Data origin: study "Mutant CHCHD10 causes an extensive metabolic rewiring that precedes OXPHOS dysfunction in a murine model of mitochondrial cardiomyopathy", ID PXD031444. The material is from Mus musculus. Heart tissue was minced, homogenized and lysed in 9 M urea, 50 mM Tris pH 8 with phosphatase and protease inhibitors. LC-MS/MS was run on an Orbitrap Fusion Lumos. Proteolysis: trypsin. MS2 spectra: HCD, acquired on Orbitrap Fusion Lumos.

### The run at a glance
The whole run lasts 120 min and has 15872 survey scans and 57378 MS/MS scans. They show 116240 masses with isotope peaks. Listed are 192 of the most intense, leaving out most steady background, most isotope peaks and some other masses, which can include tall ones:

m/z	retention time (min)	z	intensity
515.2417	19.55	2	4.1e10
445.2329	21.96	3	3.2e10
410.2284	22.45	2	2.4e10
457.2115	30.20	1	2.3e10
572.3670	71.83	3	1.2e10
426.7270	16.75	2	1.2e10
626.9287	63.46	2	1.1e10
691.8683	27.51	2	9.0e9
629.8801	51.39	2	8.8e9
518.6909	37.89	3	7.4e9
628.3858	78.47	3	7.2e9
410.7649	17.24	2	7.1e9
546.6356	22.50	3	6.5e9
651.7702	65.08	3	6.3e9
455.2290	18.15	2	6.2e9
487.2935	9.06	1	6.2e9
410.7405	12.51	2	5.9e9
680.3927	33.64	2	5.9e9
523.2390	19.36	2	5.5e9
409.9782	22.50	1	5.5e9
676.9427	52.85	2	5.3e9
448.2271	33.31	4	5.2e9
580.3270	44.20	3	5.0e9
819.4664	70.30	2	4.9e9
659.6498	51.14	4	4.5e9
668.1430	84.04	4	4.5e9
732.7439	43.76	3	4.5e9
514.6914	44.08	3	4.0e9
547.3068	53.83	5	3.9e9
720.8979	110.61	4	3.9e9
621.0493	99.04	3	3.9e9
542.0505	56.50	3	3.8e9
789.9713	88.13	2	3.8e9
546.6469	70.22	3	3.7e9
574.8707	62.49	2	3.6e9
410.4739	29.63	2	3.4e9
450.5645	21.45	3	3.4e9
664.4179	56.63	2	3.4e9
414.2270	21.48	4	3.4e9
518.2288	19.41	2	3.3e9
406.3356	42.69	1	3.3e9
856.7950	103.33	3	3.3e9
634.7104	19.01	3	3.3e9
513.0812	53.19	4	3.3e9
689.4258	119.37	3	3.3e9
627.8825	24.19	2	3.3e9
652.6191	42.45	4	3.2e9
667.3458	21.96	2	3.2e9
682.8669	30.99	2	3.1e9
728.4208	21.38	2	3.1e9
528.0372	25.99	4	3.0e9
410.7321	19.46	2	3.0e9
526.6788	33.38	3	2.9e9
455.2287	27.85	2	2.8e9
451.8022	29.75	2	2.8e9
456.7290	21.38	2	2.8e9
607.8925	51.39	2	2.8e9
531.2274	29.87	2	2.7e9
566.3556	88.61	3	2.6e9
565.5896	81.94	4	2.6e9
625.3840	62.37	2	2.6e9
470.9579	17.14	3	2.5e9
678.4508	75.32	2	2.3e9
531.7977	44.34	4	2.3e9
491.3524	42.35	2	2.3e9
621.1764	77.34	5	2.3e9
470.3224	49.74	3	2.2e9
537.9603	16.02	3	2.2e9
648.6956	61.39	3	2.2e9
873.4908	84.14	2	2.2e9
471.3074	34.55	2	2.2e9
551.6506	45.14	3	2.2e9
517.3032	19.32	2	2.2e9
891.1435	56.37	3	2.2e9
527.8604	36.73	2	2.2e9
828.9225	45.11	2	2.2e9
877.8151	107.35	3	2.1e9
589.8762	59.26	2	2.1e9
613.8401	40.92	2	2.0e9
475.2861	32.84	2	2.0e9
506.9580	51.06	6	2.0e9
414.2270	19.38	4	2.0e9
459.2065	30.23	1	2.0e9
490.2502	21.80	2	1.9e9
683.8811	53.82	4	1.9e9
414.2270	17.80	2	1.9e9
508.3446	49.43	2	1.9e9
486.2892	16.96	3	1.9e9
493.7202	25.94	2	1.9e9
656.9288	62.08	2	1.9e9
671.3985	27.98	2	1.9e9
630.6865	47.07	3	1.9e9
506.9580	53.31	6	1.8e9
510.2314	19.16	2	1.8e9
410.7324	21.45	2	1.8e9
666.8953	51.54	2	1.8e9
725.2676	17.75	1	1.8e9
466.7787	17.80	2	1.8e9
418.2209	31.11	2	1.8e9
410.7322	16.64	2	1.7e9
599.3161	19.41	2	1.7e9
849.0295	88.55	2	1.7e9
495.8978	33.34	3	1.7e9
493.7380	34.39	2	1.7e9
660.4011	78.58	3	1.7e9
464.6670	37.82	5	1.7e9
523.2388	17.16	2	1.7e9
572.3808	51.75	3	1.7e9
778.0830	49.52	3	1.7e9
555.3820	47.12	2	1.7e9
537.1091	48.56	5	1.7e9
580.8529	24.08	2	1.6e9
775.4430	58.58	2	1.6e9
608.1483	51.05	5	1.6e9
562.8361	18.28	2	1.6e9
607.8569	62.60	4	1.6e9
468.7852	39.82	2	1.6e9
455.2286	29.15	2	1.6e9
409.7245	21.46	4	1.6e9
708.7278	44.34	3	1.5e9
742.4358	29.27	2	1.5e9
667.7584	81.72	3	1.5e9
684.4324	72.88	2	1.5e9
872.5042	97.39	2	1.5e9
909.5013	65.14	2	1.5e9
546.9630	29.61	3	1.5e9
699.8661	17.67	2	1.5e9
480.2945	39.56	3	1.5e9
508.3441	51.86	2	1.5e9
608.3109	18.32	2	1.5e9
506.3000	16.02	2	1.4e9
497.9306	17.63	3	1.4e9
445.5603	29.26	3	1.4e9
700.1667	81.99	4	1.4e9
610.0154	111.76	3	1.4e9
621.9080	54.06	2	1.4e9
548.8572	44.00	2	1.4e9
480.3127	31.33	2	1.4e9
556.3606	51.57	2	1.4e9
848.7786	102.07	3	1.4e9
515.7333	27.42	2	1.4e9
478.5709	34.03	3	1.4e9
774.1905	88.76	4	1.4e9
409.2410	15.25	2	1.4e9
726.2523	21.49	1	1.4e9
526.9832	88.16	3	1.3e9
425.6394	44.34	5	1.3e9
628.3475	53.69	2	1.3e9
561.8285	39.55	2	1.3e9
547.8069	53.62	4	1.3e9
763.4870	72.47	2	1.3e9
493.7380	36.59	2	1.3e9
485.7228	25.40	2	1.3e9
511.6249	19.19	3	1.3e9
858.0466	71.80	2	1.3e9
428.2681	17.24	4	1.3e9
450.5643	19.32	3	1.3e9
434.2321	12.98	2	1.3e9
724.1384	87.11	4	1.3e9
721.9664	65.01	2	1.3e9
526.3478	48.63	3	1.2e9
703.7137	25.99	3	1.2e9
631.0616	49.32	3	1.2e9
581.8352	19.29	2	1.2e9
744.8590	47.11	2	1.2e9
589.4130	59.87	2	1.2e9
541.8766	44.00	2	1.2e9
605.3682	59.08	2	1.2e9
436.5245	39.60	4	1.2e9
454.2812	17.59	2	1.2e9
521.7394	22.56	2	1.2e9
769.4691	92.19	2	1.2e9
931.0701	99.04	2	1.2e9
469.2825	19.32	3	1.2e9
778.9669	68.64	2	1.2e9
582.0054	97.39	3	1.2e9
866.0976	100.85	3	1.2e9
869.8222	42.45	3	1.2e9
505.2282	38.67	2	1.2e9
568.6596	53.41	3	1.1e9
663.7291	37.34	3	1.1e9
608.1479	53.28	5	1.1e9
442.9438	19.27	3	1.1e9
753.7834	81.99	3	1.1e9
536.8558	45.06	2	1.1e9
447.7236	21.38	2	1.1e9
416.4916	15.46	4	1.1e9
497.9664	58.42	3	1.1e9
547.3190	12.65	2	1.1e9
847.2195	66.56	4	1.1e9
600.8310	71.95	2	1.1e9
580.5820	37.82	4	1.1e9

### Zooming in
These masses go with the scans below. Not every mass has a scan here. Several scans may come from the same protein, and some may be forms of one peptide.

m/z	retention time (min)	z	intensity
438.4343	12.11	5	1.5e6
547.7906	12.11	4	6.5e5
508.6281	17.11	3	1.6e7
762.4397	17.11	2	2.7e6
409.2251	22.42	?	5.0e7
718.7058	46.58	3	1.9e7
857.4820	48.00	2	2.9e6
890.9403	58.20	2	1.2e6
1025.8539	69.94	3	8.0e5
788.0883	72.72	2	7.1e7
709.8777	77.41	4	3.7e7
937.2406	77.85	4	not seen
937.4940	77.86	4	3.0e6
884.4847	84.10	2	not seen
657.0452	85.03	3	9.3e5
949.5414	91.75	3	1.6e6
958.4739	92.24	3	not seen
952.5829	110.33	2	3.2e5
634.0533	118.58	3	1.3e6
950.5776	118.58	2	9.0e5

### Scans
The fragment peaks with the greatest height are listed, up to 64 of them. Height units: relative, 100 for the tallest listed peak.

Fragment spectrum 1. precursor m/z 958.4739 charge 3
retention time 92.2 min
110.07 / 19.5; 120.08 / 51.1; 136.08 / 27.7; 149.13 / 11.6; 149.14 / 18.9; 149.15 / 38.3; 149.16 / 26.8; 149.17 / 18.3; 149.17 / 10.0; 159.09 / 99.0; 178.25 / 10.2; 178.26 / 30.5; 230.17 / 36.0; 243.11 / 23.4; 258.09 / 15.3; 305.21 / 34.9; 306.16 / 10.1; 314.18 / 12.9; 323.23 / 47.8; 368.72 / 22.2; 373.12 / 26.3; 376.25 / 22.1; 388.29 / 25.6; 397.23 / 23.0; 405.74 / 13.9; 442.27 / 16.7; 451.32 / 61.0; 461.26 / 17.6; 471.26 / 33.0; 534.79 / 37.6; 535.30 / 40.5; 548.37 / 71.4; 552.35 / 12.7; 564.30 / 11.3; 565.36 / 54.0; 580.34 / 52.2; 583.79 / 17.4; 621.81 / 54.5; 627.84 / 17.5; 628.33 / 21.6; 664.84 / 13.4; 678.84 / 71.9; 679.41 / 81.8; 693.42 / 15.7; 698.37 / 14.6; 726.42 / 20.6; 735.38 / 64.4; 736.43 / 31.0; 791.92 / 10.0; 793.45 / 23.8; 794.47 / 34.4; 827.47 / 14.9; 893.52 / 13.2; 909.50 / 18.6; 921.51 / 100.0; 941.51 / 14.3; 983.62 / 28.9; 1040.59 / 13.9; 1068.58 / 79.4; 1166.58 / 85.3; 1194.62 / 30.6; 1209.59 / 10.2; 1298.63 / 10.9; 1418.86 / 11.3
Top candidate: [TMTpro]-AGFVGGQFWSAYMPC[Carbamidomethyl]DTQNK[TMTpro] via the M+1 peak
Estimated confidence: very high
Other possibilities: none close
Peak identities:
mz,ion
921.51,b7
159.09,immonium W
1166.58,y7
679.41,b4
1068.58,b8
451.32,y1
565.36,y2
580.34,b3
120.08,immonium F
305.21,tag ion
794.47,y4
736.43,b5
136.08,immonium Y
373.12,int PC[Carbamidomethyl]D
793.45,b6
243.11,int QN
376.25,b1
909.50,y5
583.79,y7 2+
693.42,y3
258.09,int PC[Carbamidomethyl]
1040.59,a8
893.52,a7
552.35,a3

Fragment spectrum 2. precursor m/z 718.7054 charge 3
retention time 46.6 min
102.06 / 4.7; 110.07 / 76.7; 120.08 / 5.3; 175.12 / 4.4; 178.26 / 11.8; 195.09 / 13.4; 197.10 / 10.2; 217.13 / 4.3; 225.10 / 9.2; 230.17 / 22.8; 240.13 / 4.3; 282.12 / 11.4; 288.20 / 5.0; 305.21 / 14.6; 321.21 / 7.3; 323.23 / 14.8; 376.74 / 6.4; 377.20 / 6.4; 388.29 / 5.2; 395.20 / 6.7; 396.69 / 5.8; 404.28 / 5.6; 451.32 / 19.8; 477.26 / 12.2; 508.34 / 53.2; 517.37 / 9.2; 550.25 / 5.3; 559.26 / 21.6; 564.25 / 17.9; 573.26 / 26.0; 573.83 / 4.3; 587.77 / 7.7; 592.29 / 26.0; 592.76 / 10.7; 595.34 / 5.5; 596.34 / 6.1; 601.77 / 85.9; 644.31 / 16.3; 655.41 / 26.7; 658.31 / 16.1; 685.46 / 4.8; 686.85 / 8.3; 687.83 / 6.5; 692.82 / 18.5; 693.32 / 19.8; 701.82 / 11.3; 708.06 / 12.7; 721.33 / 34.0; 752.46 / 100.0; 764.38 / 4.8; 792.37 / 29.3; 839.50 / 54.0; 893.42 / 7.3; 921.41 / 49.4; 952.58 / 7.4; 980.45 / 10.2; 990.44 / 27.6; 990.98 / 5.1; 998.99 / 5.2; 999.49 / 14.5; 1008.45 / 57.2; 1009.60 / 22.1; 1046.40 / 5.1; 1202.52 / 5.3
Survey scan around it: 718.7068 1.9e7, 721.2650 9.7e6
Top candidate: [TMTpro]-GDDEAESHGLSPFGK[TMTpro]
Estimated confidence: very high
Other possibilities: none close
Peak identities:
mz,ion
752.46,y4
601.77,b9 2+
110.07,immonium H
1008.45,b7
839.50,y5
508.34,y2
921.41,b6
721.33,b4
792.37,b5
990.44,b7-H2O
655.41,y3
592.29,b3
573.26,b8 2+
1009.60,y7
451.32,y1
693.32,b11-H2O 2+ isotope
692.82,b11-H2O 2+
564.25,b8-H2O 2+
658.31,b10 2+
305.21,tag ion
195.09,int HG
477.26,b2
282.12,int SHG
701.82,b11 2+
592.76,b9-H2O 2+
197.10,int SH-CO
980.45,a7
225.10,int SH
952.58,y6
893.42,a6
395.20,int SHGL
376.74,y4 2+
1202.52,b9
120.08,immonium F
764.38,a5
102.06,immonium E
573.83,y8 2+

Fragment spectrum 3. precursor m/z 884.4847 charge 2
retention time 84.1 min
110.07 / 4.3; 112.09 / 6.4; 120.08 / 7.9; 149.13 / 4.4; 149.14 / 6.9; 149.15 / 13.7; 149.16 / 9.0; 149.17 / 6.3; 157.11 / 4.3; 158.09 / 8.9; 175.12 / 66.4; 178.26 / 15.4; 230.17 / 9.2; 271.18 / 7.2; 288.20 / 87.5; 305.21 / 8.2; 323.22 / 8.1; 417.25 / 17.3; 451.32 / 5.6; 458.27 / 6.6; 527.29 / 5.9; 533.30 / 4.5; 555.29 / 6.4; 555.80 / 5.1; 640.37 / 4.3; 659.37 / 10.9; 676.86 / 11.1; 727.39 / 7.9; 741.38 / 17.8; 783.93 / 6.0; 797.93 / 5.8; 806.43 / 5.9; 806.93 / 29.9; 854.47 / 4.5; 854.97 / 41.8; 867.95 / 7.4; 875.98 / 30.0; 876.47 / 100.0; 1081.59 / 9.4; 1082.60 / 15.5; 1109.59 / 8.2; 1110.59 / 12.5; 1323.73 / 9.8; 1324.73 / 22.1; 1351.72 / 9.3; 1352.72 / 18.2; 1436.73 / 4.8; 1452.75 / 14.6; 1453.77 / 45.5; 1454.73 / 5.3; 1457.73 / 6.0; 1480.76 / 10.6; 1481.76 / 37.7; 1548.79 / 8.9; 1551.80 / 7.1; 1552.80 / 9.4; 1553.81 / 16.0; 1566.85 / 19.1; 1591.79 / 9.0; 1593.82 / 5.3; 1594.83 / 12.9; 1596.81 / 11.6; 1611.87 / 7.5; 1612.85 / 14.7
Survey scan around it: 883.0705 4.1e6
Top candidate: [TMTpro]-SEERRFLEELR
Estimated confidence: low
Other possibilities: none close
Peak identities:
mz,ion
288.20,y2
175.12,y1
875.98,prec-NH3 2+
417.25,y3
659.37,y5
1480.76,b9
1323.73,a8
1351.72,b8
158.09,y1-NH3
305.21,tag ion
1109.59,b6
120.08,immonium F
271.18,y2-NH3
112.09,immonium R-NH3
806.43,b4
157.11,y1-H2O

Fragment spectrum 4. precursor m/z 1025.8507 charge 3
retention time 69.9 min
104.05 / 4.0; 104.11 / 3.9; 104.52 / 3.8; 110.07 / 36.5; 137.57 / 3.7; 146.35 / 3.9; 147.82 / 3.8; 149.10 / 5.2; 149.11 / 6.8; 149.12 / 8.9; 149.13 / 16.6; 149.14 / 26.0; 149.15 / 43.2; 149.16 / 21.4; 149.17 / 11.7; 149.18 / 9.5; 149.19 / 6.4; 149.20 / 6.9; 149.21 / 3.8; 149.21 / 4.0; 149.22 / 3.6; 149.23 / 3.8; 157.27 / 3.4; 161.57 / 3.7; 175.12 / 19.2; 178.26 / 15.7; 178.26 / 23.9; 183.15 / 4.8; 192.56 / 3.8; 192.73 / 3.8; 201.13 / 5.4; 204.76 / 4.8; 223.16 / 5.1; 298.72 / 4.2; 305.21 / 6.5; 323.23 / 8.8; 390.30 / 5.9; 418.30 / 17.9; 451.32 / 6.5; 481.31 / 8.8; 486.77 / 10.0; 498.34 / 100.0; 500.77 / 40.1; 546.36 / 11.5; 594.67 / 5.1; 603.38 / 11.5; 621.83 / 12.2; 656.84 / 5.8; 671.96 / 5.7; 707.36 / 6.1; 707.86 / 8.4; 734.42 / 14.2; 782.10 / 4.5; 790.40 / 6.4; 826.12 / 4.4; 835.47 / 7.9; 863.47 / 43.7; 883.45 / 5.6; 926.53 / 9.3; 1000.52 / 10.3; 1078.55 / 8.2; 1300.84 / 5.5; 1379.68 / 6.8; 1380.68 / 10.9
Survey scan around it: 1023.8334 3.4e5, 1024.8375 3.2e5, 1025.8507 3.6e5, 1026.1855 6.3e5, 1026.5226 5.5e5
Top candidate: [TMTpro]-IQGMEHLENGPSVSVDYNTSDPLIR
Estimated confidence: very high
Other possibilities: none close
Peak identities:
mz,ion
498.34,y4
863.47,b5
500.77,b6 2+
110.07,immonium H
175.12,y1
418.30,b1
734.42,b4
621.83,b8 2+
603.38,b3
546.36,b2
1380.68,y12 isotope
1000.52,b6
481.31,y4-NH3
707.86,b10 2+ isotope
1078.55,y9
835.47,a5
1379.68,y12
305.21,tag ion
790.40,b12-H2O 2+
707.36,b10 2+
390.30,a1
883.45,b14-H2O 2+
104.05,immonium M

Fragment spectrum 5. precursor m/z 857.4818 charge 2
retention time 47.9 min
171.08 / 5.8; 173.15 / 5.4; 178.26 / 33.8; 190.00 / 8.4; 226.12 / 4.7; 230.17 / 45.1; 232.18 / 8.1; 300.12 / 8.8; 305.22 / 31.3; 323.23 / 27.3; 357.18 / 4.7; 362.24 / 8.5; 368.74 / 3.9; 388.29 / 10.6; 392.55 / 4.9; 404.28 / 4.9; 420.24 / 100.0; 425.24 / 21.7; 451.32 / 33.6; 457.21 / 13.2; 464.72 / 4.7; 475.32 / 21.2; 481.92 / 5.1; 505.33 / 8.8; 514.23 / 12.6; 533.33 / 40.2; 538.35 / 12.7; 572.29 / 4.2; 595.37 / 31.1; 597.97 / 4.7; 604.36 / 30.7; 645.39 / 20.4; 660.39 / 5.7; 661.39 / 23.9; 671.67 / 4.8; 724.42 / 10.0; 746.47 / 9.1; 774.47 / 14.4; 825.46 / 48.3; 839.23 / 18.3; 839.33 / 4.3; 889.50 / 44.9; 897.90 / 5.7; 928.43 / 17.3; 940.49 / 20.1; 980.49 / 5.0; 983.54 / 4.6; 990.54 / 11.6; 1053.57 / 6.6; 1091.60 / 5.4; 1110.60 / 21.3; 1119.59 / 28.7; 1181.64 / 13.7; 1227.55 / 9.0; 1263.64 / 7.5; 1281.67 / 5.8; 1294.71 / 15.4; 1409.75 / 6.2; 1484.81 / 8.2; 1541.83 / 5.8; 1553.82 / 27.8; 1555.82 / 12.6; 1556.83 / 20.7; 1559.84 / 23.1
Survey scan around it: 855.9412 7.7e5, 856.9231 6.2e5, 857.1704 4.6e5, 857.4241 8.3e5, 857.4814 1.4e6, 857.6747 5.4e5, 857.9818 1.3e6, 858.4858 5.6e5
Top candidate: [TMTpro]-DIAGLDTEGSK[TMTpro]
Estimated confidence: very high
Other possibilities: none close
Peak identities:
mz,ion
420.24,b1
825.46,y5
889.50,b6
533.33,b2
451.32,y1
305.22,tag ion
595.37,y3
604.36,b3
1119.59,b8
661.39,b4
1110.60,y8
940.49,y6
1294.71,y10
774.47,b5
1181.64,y9
538.35,y2
990.54,b7
724.42,y4
746.47,a5
505.33,a2
1263.64,b10
1053.57,y7
1091.60,a8
357.18,int AGLD

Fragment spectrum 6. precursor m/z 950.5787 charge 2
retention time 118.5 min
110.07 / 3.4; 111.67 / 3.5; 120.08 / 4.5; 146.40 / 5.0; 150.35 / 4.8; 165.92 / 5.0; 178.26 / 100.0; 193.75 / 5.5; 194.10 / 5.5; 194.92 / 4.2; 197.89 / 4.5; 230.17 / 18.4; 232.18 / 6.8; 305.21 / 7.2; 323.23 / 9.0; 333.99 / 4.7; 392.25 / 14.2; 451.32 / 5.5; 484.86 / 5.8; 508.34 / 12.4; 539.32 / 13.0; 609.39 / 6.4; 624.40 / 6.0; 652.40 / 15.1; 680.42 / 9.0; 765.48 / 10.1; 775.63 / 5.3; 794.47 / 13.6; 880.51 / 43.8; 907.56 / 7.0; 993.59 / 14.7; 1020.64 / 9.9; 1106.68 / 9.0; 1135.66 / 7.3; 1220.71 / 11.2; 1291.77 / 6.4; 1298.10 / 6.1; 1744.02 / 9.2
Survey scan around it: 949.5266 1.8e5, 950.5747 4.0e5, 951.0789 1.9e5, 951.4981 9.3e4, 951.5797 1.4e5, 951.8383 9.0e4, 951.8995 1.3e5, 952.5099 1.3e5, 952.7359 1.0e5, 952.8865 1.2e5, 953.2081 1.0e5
Top candidate: [TMTpro]-SFLLDLLNATGK[TMTpro]
Estimated confidence: very high
Other possibilities: none close
Peak identities:
mz,ion
880.51,b5
652.40,b3
993.59,b6
392.25,b1
794.47,y5
539.32,b2
508.34,y2
1220.71,b8
765.48,b4
1020.64,y7
1106.68,b7
680.42,y4
1135.66,y8
305.21,tag ion
907.56,y6
609.39,y3
1291.77,b9
624.40,a3
451.32,y1
120.08,immonium F

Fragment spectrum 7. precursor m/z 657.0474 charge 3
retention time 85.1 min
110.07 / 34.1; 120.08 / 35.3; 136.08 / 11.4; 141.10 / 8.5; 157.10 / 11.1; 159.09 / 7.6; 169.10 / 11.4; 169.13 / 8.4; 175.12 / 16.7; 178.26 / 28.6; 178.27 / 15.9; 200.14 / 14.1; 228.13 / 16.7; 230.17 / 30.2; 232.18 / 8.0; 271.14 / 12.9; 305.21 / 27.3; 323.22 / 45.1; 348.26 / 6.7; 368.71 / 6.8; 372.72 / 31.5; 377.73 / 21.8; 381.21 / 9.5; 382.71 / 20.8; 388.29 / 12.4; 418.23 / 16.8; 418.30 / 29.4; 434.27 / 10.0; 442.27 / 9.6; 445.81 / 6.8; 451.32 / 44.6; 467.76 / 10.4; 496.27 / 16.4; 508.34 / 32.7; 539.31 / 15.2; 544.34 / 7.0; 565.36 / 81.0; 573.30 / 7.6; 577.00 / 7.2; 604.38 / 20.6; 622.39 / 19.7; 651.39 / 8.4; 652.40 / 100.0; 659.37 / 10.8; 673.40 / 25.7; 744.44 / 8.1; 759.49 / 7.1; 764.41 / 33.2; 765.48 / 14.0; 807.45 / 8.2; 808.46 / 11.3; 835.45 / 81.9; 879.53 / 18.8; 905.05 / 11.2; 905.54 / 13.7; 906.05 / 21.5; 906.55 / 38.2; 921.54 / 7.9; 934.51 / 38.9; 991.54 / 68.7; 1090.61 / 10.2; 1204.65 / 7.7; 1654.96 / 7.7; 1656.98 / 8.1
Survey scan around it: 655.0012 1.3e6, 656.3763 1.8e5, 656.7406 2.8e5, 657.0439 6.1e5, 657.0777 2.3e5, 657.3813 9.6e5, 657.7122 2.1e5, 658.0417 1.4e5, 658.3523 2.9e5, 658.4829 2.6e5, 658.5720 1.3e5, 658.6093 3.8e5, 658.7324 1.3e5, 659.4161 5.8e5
Top candidate: [TMTpro]-LWC[Carbamidomethyl]AVGVNLSGGK[TMTpro]
Estimated confidence: very high
Other possibilities: none close
Peak identities:
mz,ion
652.40,y4
835.45,b4
565.36,y3
991.54,b6
451.32,y1
934.51,b5
764.41,b3
508.34,y2
418.30,b1
305.21,tag ion
604.38,b2
879.53,y6
228.13,int NL
200.14,int NL-CO
765.48,y5
271.14,int GVN
157.10,int VG
1090.61,b7
807.45,a4
1204.65,b8
159.09,immonium W

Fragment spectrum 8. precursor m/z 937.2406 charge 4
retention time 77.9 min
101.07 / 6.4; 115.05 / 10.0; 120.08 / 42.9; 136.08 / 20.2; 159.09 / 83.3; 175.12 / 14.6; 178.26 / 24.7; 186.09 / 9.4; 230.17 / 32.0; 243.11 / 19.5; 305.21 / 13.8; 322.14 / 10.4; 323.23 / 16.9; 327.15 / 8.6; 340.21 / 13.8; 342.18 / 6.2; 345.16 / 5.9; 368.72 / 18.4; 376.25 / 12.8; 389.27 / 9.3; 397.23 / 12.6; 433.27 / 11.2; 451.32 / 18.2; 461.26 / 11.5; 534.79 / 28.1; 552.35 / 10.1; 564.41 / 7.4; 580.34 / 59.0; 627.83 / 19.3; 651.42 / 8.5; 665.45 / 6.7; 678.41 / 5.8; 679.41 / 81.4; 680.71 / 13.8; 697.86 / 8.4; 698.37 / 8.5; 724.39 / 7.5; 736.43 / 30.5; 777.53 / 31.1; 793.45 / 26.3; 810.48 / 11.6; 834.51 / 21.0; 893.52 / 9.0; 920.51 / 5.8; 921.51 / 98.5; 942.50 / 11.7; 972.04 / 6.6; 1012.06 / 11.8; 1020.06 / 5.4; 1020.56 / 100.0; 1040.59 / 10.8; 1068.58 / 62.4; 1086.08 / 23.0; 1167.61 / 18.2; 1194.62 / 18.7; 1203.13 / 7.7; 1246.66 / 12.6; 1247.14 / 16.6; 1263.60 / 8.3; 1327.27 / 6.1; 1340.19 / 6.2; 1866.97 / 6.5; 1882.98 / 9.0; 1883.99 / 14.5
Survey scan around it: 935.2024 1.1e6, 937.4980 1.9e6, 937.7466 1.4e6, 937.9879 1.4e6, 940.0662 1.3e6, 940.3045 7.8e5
Top candidate: [TMTpro]-AGFVGGQFWSAYMPC[Carbamidomethyl]DTQNK[TMTpro]DAVK[TMTpro]R
Estimated confidence: very high
Other possibilities: none close
Peak identities:
mz,ion
1020.56,y12 2+
921.51,b7
159.09,immonium W
679.41,b4
1068.58,b8
580.34,b3
120.08,immonium F
777.53,y4
736.43,b5
793.45,b6
1086.08,y13 2+
834.51,y9 2+
136.08,immonium Y
243.11,int QN
1194.62,y15-NH3 2+
1167.61,y14 2+
175.12,y1
305.21,tag ion
680.71,y12 3+
376.25,b1
1246.66,y16 2+
1012.06,y12-NH3 2+
433.27,b2
1040.59,a8
322.14,int SAY
552.35,a3
115.05,int GG
186.09,int GQ
389.27,y4 2+
893.52,a7
327.15,int WSA-H2O
1203.13,y15 2+
724.39,y13 3+
972.04,y11 2+
101.07,immonium Q
342.18,int VGGQ
345.16,int WSA

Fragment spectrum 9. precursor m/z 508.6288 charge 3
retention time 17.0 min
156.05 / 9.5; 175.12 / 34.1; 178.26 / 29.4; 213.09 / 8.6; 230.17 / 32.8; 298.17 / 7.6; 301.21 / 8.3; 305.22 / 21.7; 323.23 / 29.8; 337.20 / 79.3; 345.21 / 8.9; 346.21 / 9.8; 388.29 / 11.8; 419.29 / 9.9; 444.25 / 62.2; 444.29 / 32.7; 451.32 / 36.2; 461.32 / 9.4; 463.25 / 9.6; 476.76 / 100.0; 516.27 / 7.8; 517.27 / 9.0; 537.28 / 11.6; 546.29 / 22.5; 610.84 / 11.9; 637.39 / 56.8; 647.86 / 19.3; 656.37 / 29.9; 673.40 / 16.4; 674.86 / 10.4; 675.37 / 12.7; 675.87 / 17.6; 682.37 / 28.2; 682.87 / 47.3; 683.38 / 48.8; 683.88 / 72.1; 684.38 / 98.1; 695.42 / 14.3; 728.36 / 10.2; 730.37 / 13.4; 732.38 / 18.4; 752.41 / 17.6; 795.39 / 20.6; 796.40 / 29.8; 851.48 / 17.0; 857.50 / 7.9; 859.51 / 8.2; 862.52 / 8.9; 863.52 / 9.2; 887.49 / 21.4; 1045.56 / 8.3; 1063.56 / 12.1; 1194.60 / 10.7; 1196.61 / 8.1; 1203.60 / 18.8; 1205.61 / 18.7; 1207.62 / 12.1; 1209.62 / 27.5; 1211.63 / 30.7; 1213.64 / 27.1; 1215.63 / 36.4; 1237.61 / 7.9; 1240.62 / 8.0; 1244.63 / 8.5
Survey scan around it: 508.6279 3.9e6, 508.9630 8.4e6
Top candidate: [TMTpro]-RPDVDGEK[TMTpro]
Estimated confidence: very high
Other possibilities: none close
Peak identities:
mz,ion
337.20,b3 2+
444.25,b5 2+
637.39,y3
451.32,y1
656.37,b3-NH3
305.22,tag ion
887.49,b5
752.41,y4
851.48,y5
673.40,b3
1063.56,y7
537.28,b7 2+
461.32,b1
1045.56,y7-H2O

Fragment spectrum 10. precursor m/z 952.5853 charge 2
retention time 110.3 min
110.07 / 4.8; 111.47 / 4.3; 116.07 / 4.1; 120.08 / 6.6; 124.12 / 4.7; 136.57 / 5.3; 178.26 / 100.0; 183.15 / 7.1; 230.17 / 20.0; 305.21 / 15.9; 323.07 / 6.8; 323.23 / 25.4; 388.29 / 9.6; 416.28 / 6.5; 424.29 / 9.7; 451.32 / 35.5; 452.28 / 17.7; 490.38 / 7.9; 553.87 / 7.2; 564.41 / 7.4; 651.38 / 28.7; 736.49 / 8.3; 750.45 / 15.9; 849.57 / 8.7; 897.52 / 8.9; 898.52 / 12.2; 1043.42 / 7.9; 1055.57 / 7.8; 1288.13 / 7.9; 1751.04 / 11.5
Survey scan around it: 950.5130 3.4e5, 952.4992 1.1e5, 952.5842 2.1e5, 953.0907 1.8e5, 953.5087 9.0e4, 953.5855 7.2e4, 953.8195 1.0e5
Top candidate: [TMTpro]-FAQVFGTLATLK[TMTpro]
Estimated confidence: very high
Other possibilities: none close
Peak identities:
mz,ion
451.32,y1
651.38,b3
452.28,b1
305.21,tag ion
750.45,b4
424.29,a1
897.52,b5
849.57,y5
736.49,y4
1055.57,b7
564.41,y2
120.08,immonium F

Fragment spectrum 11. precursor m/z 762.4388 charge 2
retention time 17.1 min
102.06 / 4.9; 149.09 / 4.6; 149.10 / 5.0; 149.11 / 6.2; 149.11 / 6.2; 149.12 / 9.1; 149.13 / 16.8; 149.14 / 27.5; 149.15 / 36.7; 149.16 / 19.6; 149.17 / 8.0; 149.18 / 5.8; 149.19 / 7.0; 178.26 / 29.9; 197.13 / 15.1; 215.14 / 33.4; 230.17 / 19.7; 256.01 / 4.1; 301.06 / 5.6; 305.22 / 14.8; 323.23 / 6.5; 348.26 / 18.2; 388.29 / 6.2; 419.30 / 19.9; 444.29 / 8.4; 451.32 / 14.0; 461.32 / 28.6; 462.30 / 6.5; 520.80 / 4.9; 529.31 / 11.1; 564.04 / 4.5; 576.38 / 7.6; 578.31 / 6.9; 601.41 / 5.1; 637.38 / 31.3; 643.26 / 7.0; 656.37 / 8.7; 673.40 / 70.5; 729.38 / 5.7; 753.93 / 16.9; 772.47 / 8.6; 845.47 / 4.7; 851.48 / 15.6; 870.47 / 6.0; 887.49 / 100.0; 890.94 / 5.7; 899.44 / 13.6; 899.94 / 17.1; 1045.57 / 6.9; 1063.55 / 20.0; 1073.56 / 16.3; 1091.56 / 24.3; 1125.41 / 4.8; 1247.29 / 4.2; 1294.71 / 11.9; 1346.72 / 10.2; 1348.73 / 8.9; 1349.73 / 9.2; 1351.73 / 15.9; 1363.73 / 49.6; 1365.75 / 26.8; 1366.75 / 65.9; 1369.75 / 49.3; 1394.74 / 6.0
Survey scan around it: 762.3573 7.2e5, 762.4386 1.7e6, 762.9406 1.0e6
The same neutral mass as scan 9, at another charge and at about the same time. Recurring here: scan 9's b1, b3, b5, y1, y3, y5 and y7.
Top candidate: [TMTpro]-RPDVDGEK[TMTpro]
Estimated confidence: very high
Other possibilities: none close
Peak identities:
mz,ion
887.49,b5
673.40,b3
637.38,y3
461.32,b1
1063.55,y7
753.93,prec-NH3 2+
1073.56,b7
851.48,y5
305.22,tag ion
451.32,y1
656.37,b3-NH3
772.47,b4
1045.57,a7
870.47,b5-NH3
102.06,immonium E

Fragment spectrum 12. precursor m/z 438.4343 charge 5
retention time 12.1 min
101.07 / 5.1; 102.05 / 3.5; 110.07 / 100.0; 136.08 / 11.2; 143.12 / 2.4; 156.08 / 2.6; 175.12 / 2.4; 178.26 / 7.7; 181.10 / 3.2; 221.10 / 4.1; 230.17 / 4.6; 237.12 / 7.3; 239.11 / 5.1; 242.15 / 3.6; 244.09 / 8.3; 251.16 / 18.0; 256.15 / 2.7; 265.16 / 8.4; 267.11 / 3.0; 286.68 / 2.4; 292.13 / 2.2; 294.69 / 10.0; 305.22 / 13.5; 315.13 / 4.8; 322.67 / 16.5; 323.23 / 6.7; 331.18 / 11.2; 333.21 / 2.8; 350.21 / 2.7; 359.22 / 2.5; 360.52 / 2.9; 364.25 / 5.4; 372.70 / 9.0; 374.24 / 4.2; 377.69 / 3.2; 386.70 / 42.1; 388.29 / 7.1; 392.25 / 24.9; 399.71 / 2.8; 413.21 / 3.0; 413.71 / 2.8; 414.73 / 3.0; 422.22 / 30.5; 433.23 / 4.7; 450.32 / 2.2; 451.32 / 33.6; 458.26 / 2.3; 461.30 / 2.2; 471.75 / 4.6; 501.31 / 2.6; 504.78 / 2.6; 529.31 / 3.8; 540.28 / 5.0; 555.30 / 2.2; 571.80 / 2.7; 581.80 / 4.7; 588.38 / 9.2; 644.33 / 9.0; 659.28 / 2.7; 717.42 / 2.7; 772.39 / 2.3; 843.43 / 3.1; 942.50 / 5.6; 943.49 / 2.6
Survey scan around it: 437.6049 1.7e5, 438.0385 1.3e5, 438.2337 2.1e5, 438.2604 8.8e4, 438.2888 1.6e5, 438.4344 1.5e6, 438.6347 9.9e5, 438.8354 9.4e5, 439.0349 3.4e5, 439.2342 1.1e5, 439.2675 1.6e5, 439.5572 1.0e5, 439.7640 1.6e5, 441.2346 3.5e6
Top candidate: [TMTpro]-SHDQAVHTYQEHK[TMTpro]
Estimated confidence: very high
Other possibilities: none close
Peak identities:
mz,ion
110.07,immonium H
386.70,b4 2+
451.32,y1
422.22,b5 2+
392.25,b1
322.67,b3 2+
305.22,tag ion
136.08,immonium Y
294.69,y2 2+
588.38,y2
644.33,b3
265.16,b2 2+
244.09,int DQ
942.50,b6
364.25,a1
101.07,immonium Q
239.11,int HT
540.28,b7 2+
315.13,int DQA
581.80,b8-H2O 2+
471.75,b6 2+
221.10,int HT-H2O
529.31,b2
102.05,immonium E
377.69,b4-H2O 2+
843.43,b5
267.11,int EH
414.73,y4-NH3 2+
413.21,b5-H2O 2+
360.52,b7 3+
413.71,b5-NH3 2+
256.15,b2-H2O 2+
717.42,y3
350.21,y3-H2O 2+
504.78,y5 2+
501.31,a2
359.22,y3 2+
772.39,b4
555.30,y6 2+
292.13,int YQ

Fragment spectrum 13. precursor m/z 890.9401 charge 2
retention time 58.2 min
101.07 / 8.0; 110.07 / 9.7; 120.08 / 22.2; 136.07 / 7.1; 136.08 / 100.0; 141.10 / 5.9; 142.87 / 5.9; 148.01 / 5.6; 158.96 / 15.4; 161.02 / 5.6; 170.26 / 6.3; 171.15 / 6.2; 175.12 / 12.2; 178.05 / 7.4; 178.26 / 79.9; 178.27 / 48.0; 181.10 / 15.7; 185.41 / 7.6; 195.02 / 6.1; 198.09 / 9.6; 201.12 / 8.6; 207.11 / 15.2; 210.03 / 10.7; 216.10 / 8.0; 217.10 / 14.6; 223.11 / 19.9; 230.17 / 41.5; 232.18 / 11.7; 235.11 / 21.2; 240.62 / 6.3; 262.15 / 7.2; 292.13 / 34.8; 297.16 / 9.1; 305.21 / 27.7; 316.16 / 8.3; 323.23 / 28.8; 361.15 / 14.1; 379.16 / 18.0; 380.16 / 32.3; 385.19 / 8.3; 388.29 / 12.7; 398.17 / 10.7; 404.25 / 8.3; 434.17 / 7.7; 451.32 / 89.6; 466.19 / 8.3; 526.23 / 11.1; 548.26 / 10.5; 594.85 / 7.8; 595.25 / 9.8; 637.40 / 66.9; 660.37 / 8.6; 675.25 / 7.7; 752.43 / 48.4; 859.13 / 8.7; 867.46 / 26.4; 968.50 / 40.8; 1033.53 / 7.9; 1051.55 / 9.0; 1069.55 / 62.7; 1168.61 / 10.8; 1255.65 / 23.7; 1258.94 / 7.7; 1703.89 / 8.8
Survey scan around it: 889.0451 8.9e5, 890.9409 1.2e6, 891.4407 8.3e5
Top candidate: FSYQSVTTDDWK[TMTpro]
Estimated confidence: very high
Other possibilities: none close
Peak identities:
mz,ion
136.08,immonium Y
451.32,y1
637.40,y2
1069.55,y6
752.43,y3
968.50,y5
292.13,int YQ
380.16,b3-H2O
305.21,tag ion
867.46,y4
1255.65,y8
120.08,immonium F
235.11,b2
379.16,int SYQ
207.11,a2
217.10,b2-H2O
361.15,int SYQ-H2O
526.23,b4
1168.61,y7
398.17,b3
595.25,b5-H2O
198.09,int QS-H2O
1051.55,y6-H2O
201.12,int VT
216.10,int QS
101.07,immonium Q

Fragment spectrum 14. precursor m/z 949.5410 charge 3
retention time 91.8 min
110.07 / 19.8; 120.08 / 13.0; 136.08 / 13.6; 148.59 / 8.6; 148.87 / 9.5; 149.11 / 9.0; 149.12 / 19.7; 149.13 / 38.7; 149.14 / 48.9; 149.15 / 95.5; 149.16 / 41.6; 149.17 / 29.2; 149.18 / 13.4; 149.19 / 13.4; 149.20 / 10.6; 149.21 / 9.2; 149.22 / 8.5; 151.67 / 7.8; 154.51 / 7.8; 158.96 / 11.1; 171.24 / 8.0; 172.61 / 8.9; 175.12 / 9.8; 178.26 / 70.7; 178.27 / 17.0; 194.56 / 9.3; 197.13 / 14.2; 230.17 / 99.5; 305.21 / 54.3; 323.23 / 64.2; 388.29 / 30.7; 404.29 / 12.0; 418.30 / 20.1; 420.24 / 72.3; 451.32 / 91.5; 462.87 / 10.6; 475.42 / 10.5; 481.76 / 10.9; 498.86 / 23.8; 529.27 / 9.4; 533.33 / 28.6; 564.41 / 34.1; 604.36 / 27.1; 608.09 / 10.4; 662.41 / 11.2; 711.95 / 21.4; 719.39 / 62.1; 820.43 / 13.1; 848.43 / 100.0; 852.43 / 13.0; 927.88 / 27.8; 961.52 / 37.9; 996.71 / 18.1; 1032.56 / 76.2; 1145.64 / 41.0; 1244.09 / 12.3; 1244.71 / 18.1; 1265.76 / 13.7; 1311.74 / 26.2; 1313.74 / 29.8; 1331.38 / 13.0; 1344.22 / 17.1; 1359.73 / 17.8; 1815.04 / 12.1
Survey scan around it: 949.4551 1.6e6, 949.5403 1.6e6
Top candidate: no peptide assigned

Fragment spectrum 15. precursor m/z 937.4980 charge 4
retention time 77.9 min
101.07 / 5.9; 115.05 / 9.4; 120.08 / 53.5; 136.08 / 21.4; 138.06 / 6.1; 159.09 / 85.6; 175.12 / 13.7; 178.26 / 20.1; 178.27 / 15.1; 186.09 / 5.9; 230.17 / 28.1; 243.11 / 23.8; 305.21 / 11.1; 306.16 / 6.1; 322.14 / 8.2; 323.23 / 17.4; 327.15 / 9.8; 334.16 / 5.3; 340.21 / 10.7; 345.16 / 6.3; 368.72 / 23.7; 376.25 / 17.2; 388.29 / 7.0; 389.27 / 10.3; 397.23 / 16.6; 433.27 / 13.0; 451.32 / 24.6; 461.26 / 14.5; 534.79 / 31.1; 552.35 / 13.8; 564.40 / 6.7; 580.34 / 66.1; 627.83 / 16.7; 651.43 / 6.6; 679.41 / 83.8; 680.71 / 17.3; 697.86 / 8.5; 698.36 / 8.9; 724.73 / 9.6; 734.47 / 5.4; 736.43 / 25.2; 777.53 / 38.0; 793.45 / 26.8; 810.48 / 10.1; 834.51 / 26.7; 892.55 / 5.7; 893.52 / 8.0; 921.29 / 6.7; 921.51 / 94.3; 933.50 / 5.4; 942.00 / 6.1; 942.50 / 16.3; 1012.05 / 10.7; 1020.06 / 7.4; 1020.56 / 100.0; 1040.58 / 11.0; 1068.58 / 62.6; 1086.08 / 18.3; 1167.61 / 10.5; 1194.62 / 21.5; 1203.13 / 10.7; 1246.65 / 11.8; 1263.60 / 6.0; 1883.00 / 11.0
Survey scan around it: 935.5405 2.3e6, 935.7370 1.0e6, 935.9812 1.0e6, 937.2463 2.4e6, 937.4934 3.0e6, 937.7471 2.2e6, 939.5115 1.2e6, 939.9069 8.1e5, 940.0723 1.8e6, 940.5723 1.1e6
Top candidate: [TMTpro]-AGFVGGQFWSAYMPC[Carbamidomethyl]DTQNK[TMTpro]DAVK[TMTpro]R via the M+1 peak
Estimated confidence: very high
Other possibilities: none close
Peak identities:
mz,ion
1020.56,y12 2+
921.51,b7
159.09,immonium W
679.41,b4
580.34,b3
1068.58,b8
120.08,immonium F
777.53,y4
793.45,b6
834.51,y9 2+
736.43,b5
243.11,int QN
1194.62,y15-NH3 2+
136.08,immonium Y
1086.08,y13 2+
680.71,y12 3+
376.25,b1
552.35,a3
175.12,y1
433.27,b2
1246.65,y16 2+
305.21,tag ion
1040.58,a8
1012.05,y12-NH3 2+
1203.13,y15 2+
1167.61,y14 2+
389.27,y4 2+
327.15,int WSA-H2O
115.05,int GG
322.14,int SAY
893.52,a7
345.16,int WSA
306.16,int FW-CO
186.09,int GQ
101.07,immonium Q
892.55,y5
334.16,int FW

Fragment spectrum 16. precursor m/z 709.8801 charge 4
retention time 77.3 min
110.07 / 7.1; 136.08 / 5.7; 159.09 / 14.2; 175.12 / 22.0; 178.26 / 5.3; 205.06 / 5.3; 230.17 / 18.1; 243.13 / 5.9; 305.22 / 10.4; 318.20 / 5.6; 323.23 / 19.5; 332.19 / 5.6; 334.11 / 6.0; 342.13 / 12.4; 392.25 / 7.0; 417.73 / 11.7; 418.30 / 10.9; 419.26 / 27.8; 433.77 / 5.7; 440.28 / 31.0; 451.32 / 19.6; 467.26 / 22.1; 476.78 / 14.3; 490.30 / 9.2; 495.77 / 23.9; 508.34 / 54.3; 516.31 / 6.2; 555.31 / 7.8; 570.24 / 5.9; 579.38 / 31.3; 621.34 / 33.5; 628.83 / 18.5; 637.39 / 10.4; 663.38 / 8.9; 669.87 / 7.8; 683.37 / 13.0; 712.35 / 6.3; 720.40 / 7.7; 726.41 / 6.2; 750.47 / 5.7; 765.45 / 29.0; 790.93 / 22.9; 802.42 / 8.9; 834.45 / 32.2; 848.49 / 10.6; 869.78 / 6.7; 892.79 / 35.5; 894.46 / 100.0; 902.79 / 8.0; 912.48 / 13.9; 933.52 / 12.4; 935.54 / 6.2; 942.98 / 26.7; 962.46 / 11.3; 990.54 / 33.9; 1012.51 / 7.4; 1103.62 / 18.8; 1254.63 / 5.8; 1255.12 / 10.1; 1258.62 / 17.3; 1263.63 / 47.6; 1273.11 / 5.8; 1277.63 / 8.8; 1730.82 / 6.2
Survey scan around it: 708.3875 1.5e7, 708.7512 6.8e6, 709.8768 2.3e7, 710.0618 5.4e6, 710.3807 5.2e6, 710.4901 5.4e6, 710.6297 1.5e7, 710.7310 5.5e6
Top candidate: [TMTpro]-SRDETPLC[Carbamidomethyl]TIAHWQDSLAK[TMTpro]
Estimated confidence: high
Other possibilities: none close
Peak identities:
mz,ion
1263.63,b8
990.54,b6
834.45,b12-H2O 2+
419.26,y5 2+
495.77,b6 2+
451.32,y1
1103.62,b7
159.09,immonium W
305.22,tag ion
663.38,b3
110.07,immonium H
392.25,b1
332.19,b3 2+
Further peaks fit a co-eluting peptide: [TMTpro]-NPFGNVGLLM[Oxidation]GEAGK[TMTpro], charge 3, m/z 710.07; its peaks: y2 508.34, y3 579.38, b4 720.40, y5 765.45, b6 933.52

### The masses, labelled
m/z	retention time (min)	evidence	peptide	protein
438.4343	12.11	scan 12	[TMTpro]-SHDQAVHTYQEHK[TMTpro]	Lta4h
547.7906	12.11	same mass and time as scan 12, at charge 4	[TMTpro]-SHDQAVHTYQEHK[TMTpro]	Lta4h
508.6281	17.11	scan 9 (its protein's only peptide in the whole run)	[TMTpro]-RPDVDGEK[TMTpro]	Mrps28 (rests on one peptide)
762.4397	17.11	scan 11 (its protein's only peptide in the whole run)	[TMTpro]-RPDVDGEK[TMTpro]	Mrps28 (rests on one peptide)
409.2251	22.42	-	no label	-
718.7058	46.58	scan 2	[TMTpro]-GDDEAESHGLSPFGK[TMTpro]	Dpep1
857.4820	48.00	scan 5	[TMTpro]-DIAGLDTEGSK[TMTpro]	Spag9
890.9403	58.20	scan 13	FSYQSVTTDDWK[TMTpro]	Lta4h
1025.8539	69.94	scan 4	[TMTpro]-IQGMEHLENGPSVSVDYNTSDPLIR	Tns1
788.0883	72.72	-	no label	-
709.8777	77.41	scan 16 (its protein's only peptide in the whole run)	[TMTpro]-SRDETPLC[Carbamidomethyl]TIAHWQDSLAK[TMTpro]	Arid1b (rests on one peptide)
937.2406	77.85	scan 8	[TMTpro]-AGFVGGQFWSAYMPC[Carbamidomethyl]DTQNK[TMTpro]DAVK[TMTpro]R	Dpep1
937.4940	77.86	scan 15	[TMTpro]-AGFVGGQFWSAYMPC[Carbamidomethyl]DTQNK[TMTpro]DAVK[TMTpro]R via the M+1 peak	Dpep1
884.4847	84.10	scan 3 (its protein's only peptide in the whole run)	[TMTpro]-SEERRFLEELR (uncertain)	Ccdc92b, if the peptide is right (rests on one peptide)
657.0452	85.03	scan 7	[TMTpro]-LWC[Carbamidomethyl]AVGVNLSGGK[TMTpro]	Spag9
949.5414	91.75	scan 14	no label	-
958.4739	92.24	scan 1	[TMTpro]-AGFVGGQFWSAYMPC[Carbamidomethyl]DTQNK[TMTpro] via the M+1 peak	Dpep1
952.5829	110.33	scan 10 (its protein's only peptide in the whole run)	[TMTpro]-FAQVFGTLATLK[TMTpro]	Tmem186 (rests on one peptide)
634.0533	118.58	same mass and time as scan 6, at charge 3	[TMTpro]-SFLLDLLNATGK[TMTpro]	Ddx3y (or a close relative)
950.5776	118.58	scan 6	[TMTpro]-SFLLDLLNATGK[TMTpro]	Ddx3y (or a close relative)

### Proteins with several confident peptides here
- Scans 1, 2, 8 and 15: 3 peptides of Dipeptidase 1 (Dpep1, P31428). These scans cover residues 73-97 and 183-197 of its 410 residues.
- Scans 5 and 7: 2 peptides of C-Jun-amino-terminal kinase-interacting protein 4 (Spag9, Q58A65). These scans cover residues 687-699 and 715-725 of its 1321 residues.
- Scans 12 and 13: 2 peptides of Leukotriene A-4 hydrolase (Lta4h, P24527). These scans cover residues 415-426 and 581-593 of its 611 residues.